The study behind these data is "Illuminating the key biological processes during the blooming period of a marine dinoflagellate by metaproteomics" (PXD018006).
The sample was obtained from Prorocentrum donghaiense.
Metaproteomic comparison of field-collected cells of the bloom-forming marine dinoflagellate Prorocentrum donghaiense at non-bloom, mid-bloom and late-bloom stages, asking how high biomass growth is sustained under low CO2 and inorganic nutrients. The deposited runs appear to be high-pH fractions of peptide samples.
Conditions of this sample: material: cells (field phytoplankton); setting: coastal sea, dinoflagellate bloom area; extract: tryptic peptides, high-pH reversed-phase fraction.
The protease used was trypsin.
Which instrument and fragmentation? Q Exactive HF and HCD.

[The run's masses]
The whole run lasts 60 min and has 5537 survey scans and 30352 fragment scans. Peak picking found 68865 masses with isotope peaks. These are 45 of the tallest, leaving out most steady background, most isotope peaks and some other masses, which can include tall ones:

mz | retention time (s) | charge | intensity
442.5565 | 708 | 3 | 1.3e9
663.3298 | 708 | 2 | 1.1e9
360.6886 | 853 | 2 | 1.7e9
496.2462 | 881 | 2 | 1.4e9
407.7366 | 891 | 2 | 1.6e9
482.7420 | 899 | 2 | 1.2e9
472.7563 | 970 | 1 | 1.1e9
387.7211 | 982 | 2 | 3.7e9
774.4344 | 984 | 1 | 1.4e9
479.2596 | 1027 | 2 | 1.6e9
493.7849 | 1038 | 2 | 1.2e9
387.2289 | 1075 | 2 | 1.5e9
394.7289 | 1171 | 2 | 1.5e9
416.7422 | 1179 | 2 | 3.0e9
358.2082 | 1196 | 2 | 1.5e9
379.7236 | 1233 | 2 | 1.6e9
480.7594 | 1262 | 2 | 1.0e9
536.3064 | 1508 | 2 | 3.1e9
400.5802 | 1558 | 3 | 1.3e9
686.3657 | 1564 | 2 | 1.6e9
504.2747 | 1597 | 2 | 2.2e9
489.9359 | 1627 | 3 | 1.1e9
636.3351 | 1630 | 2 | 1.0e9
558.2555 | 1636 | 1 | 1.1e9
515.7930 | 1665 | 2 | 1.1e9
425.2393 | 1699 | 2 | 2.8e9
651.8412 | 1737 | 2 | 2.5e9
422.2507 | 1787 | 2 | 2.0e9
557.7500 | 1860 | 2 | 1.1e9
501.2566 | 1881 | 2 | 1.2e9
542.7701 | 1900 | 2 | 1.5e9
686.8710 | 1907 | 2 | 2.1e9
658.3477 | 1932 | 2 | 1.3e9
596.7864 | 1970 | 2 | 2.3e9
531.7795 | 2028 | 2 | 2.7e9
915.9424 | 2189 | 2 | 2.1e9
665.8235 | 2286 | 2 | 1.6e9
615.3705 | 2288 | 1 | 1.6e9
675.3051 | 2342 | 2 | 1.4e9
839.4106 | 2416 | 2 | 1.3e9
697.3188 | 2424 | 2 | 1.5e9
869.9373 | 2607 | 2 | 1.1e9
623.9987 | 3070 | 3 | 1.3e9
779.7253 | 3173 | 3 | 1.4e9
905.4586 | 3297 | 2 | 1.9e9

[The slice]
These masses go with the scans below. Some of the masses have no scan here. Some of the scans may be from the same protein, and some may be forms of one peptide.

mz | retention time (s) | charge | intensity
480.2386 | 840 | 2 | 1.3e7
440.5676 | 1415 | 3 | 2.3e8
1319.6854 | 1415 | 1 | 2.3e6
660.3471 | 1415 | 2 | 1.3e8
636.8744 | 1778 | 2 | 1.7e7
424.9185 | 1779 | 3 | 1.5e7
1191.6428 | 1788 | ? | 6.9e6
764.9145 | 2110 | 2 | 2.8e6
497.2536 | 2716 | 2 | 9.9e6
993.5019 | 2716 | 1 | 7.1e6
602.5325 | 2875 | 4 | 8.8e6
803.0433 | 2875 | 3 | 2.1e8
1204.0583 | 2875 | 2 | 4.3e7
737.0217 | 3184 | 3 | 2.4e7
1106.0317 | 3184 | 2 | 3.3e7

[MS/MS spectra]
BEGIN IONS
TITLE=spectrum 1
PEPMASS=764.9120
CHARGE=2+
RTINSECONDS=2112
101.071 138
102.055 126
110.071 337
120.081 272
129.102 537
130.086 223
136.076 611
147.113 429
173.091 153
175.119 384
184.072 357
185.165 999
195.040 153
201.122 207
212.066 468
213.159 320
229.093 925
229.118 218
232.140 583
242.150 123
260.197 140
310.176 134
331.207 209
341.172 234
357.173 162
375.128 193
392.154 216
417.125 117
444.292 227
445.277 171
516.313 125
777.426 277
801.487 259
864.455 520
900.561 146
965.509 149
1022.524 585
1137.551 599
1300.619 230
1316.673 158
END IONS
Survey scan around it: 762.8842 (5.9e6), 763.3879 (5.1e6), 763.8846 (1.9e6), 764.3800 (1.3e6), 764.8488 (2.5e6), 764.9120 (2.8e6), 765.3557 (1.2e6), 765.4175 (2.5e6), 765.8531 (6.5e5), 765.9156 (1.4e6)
Proposed peptide: VIN[+0.9840]DGEVTALAAVQK
Certainty: 0.85
Lower-ranked matches: none close
Fragment annotation: 101.071 -> imm(Q) | 102.055 -> imm(E) | 129.102 -> y1-H2O+ | 130.086 -> y1-NH3+ | 147.113 -> y1+ | 185.165 -> a2+ | 213.159 -> b2+ | 242.150 -> int AAV | 310.176 -> b3-H2O+ | 417.125 -> int N[+0.9840]DGE | 445.277 -> y4+ | 516.313 -> y5+ | 801.487 -> y8+ | 900.561 -> y9+ | 1316.673 -> y13+

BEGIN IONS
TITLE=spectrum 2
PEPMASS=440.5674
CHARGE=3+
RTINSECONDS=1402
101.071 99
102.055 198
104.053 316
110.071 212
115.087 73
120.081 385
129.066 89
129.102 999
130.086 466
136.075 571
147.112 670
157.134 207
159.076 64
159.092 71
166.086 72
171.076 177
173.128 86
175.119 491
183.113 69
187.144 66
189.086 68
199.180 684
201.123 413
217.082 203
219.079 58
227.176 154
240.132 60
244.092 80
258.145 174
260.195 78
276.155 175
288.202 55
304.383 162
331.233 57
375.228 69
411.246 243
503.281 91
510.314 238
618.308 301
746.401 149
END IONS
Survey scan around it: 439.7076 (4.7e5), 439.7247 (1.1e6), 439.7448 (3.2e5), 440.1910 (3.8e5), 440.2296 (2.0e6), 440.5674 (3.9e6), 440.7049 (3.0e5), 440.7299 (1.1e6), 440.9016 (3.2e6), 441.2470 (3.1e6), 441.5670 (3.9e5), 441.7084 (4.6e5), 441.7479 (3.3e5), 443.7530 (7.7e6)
Proposed peptide: LLTDMKDQVEK
Certainty: 0.99
Lower-ranked matches: none close
Fragment annotation: 101.071 -> imm(Q) | 102.055 -> imm(E) | 104.053 -> imm(M) | 129.102 -> y1-H2O+ | 130.086 -> y1-NH3+ | 147.112 -> y1+ | 199.180 -> a2+ | 227.176 -> b2+ | 258.145 -> y2-H2O+ | 276.155 -> y2+ | 503.281 -> y4+ | 618.308 -> y5+ | 746.401 -> y6+

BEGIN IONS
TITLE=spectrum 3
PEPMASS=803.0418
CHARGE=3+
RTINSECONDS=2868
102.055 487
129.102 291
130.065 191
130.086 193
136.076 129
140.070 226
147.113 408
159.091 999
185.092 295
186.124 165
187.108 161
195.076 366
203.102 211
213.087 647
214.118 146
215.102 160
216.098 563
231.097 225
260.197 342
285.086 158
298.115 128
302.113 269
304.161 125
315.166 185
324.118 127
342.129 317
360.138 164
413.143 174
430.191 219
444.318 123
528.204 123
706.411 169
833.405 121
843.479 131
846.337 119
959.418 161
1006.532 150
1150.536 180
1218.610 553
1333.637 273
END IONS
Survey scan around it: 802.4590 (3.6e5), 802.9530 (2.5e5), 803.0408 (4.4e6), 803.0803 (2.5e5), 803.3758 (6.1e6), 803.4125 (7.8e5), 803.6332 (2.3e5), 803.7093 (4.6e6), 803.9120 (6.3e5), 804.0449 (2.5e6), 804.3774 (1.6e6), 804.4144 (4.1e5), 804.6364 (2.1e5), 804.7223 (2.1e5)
Proposed peptide: ETEWDVTNPDPDYHFDAILK as its M+2 isotope
Certainty: 0.98
Lower-ranked matches: none close
Fragment annotation: 102.055 -> a1+ | 129.102 -> y1-H2O+ | 130.086 -> y1-NH3+ | 136.076 -> imm(Y) | 147.113 -> y1+ | 159.091 -> imm(W) | 187.108 -> int DV-CO | 203.102 -> a2+ | 213.087 -> b2-H2O+ | 215.102 -> int DV | 216.098 -> int TN | 231.097 -> b2+ | 260.197 -> y2+ | 302.113 -> int WD | 315.166 -> int VTN | 342.129 -> b3-H2O+ | 360.138 -> b3+ | 430.191 -> int DVTN | 444.318 -> y4+ | 528.204 -> b4-H2O+ | 706.411 -> y6+ | 843.479 -> y7+ | 1006.532 -> y8+ | 1218.610 -> y10+ | 1333.637 -> y11+

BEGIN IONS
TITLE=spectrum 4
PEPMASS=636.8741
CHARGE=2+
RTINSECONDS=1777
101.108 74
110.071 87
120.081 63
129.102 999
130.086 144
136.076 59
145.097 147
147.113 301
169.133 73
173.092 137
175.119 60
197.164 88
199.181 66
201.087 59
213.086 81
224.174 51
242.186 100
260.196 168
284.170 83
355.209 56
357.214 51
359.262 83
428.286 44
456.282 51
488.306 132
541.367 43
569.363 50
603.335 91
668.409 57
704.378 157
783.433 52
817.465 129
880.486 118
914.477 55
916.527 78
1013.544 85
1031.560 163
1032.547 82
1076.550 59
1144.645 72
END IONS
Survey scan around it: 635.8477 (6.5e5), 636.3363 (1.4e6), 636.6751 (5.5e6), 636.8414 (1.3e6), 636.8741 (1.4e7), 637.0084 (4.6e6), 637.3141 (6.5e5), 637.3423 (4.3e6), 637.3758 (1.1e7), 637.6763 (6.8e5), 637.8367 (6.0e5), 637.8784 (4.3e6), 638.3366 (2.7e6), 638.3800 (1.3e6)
Proposed peptide: KLDVITN[+0.9840]EVLK
Certainty: 0.99
Lower-ranked matches: none close
Fragment annotation: 101.108 -> a1+ | 129.102 -> y1-H2O+ | 130.086 -> y1-NH3+ | 147.113 -> y1+ | 224.174 -> b2-H2O+ | 242.186 -> b2+ | 260.196 -> y2+ | 357.214 -> b3+ | 359.262 -> y3+ | 428.286 -> a4+ | 456.282 -> b4+ | 488.306 -> y4+ | 541.367 -> a5+ | 569.363 -> b5+ | 603.335 -> y5+ | 704.378 -> y6+ | 817.465 -> y7+ | 914.477 -> b8+ | 916.527 -> y8+ | 1013.544 -> b9+ | 1031.560 -> y9+ | 1144.645 -> y10+

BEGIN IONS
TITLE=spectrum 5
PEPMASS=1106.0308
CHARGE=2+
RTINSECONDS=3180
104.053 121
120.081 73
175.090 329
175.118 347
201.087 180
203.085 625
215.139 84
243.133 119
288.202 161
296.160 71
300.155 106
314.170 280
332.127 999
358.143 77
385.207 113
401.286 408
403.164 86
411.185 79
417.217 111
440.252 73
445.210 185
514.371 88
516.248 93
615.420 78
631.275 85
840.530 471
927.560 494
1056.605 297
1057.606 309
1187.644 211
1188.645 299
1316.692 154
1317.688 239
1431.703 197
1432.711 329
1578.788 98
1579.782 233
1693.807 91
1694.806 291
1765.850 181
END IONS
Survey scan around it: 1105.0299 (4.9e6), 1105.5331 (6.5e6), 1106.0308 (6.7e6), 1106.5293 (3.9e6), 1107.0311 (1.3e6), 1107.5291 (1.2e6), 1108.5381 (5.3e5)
Proposed peptide: M[+15.9949]AELGDFDEMESPQTILLR
Certainty: 0.90
Lower-ranked matches: none close
Fragment annotation: 104.053 -> imm(M) | 120.081 -> imm(F) | 175.118 -> y1+ | 288.202 -> y2+ | 296.160 -> int AEL-H2O | 300.155 -> int ELG | 314.170 -> int AEL | 401.286 -> y3+ | 440.252 -> int PQTI | 514.371 -> y4+ | 615.420 -> y5+ | 840.530 -> y7+ | 927.560 -> y8+ | 1056.605 -> y9+ | 1057.606 -> y9+ isotope | 1187.644 -> y10+ | 1188.645 -> y10+ isotope | 1316.692 -> y11+ | 1317.688 -> y11+ isotope | 1431.703 -> y12+ | 1432.711 -> y12+ isotope | 1578.788 -> y13+ | 1693.807 -> y14+

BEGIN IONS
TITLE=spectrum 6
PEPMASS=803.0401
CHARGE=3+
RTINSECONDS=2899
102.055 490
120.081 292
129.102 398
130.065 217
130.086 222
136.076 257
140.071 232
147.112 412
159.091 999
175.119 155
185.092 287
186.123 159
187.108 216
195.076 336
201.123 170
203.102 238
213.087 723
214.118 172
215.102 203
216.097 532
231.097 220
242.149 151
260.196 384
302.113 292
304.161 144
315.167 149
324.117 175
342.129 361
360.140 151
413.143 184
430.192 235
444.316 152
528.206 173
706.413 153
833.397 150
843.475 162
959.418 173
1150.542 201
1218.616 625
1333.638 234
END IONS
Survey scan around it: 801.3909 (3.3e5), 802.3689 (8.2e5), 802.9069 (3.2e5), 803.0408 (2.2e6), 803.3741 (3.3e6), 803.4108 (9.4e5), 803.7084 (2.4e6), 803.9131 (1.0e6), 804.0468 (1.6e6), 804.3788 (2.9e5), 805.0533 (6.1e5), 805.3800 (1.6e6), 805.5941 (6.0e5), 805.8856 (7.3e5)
Proposed peptide: ETEWDVTNPDPDYHFDAILK as its M+2 isotope
Certainty: 0.90
Lower-ranked matches: none close
Fragment annotation: 102.055 -> a1+ | 120.081 -> imm(F) | 129.102 -> y1-H2O+ | 130.086 -> y1-NH3+ | 136.076 -> imm(Y) | 147.112 -> y1+ | 159.091 -> imm(W) | 187.108 -> int DV-CO | 201.123 -> int VT | 203.102 -> a2+ | 213.087 -> b2-H2O+ | 215.102 -> int DV | 216.097 -> int TN | 231.097 -> b2+ | 260.196 -> y2+ | 302.113 -> int WD | 315.167 -> int VTN | 342.129 -> b3-H2O+ | 360.140 -> b3+ | 430.192 -> int DVTN | 444.316 -> y4+ | 528.206 -> b4-H2O+ | 706.413 -> y6+ | 843.475 -> y7+ | 1218.616 -> y10+ | 1333.638 -> y11+

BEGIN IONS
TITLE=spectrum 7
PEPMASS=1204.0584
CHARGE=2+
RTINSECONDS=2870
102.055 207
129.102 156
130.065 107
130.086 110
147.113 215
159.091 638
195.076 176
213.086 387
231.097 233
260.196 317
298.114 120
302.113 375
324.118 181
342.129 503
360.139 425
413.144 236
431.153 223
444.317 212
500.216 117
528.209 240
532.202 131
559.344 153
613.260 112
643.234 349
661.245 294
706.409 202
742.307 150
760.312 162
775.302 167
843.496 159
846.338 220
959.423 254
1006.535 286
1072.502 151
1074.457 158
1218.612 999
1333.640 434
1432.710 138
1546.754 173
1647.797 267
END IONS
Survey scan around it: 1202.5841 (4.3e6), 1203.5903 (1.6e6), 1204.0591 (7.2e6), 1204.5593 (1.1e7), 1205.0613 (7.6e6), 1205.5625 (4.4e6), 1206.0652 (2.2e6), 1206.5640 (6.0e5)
Proposed peptide: ETEWDVTNPDPDYHFDAILK as its M+2 isotope
Certainty: 0.99
Lower-ranked matches: none close
Fragment annotation: 102.055 -> a1+ | 129.102 -> y1-H2O+ | 130.086 -> y1-NH3+ | 147.113 -> y1+ | 159.091 -> imm(W) | 213.086 -> b2-H2O+ | 231.097 -> b2+ | 260.196 -> y2+ | 302.113 -> int WD | 342.129 -> b3-H2O+ | 360.139 -> b3+ | 413.144 -> int EWD-H2O | 431.153 -> int EWD | 444.317 -> y4+ | 528.209 -> b4-H2O+ | 532.202 -> int TEWD | 559.344 -> y5+ | 643.234 -> b5-H2O+ | 661.245 -> b5+ | 706.409 -> y6+ | 742.307 -> b6-H2O+ | 760.312 -> b6+ | 775.302 -> int PDYHFD | 1006.535 -> y8+ | 1218.612 -> y10+ | 1333.640 -> y11+

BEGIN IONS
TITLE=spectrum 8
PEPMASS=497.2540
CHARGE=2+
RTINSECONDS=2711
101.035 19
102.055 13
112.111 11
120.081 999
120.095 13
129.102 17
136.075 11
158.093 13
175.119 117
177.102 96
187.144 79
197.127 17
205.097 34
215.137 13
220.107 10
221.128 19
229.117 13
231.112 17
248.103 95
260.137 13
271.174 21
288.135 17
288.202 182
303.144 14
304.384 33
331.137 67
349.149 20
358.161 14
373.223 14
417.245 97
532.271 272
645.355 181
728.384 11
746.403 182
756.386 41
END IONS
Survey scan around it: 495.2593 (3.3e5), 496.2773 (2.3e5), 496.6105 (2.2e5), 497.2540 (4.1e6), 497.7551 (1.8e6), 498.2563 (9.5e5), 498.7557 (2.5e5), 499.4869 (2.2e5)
Proposed peptide: [+43.0058]-GFTLDELR
Certainty: 0.85
Lower-ranked matches: none close
Fragment annotation: 101.035 -> b1+ | 102.055 -> imm(E) | 120.081 -> imm(F) | 158.093 -> y1-NH3+ | 175.119 -> y1+ | 187.144 -> int TL-CO | 197.127 -> int TL-H2O | 215.137 -> int TL | 220.107 -> a2+ | 229.117 -> int LD | 248.103 -> b2+ | 271.174 -> y2-NH3+ | 288.202 -> y2+ | 331.137 -> b3-H2O+ | 349.149 -> b3+ | 358.161 -> int LDE | 417.245 -> y3+ | 532.271 -> y4+ | 645.355 -> y5+ | 746.403 -> y6+

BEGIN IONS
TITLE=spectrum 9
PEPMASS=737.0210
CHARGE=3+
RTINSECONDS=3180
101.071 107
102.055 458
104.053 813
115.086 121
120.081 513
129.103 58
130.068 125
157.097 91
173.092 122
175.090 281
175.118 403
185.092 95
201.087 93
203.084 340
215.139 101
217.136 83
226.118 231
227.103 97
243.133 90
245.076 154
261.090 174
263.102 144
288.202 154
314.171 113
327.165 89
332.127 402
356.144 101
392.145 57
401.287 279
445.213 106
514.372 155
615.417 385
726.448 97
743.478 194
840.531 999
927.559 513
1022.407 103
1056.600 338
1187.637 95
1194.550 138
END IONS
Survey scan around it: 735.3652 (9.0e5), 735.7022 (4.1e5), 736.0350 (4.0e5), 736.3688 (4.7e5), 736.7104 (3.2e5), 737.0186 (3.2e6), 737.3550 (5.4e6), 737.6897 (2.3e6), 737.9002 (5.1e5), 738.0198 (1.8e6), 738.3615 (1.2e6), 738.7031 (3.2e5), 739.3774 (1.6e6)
Proposed peptide: unidentified

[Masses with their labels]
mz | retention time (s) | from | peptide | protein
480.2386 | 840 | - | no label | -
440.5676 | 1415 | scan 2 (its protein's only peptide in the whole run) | LLTDMKDQVEK | Uncharacterized protein (A0ABN9S5W5) (rests on one peptide)
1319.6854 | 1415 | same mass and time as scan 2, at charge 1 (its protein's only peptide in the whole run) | LLTDMKDQVEK | Uncharacterized protein (A0ABN9S5W5) (rests on one peptide)
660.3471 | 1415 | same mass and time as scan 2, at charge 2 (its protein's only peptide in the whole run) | LLTDMKDQVEK | Uncharacterized protein (A0ABN9S5W5) (rests on one peptide)
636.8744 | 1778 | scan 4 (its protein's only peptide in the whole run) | KLDVITN[+0.9840]EVLK | fructose-bisphosphatase (A0ABN9UGV3) (rests on one peptide)
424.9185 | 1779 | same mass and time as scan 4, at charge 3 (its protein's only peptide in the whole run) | KLDVITN[+0.9840]EVLK | fructose-bisphosphatase (A0ABN9UGV3) (rests on one peptide)
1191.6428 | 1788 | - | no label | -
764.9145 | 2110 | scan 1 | VIN[+0.9840]DGEVTALAAVQK | a variant or close relative of Tudor-knot domain-containing protein (A0ABN9TGN2)
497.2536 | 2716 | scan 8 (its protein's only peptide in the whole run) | [+43.0058]-GFTLDELR | 60S ribosomal protein L13 (A0ABN9RSD9) (rests on one peptide)
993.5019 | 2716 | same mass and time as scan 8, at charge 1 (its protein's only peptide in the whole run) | [+43.0058]-GFTLDELR | 60S ribosomal protein L13 (A0ABN9RSD9) (rests on one peptide)
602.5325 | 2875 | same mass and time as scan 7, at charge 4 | ETEWDVTNPDPDYHFDAILK as its M+2 isotope | Tudor-knot domain-containing protein (A0ABN9TGN2)
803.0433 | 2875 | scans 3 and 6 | ETEWDVTNPDPDYHFDAILK as its M+2 isotope | Tudor-knot domain-containing protein (A0ABN9TGN2)
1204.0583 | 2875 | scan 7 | ETEWDVTNPDPDYHFDAILK as its M+2 isotope | Tudor-knot domain-containing protein (A0ABN9TGN2)
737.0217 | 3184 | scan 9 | no label | -
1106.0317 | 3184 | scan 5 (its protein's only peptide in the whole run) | M[+15.9949]AELGDFDEMESPQTILLR | PCI domain-containing protein (A0ABN9TZS1) (rests on one peptide)

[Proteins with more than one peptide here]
- Scans 1, 3, 6 and 7: 2 peptides of Tudor-knot domain-containing protein (PCOR1329_LOCUS38817, A0ABN9TGN2, Prorocentrum cordatum) or of its close relatives.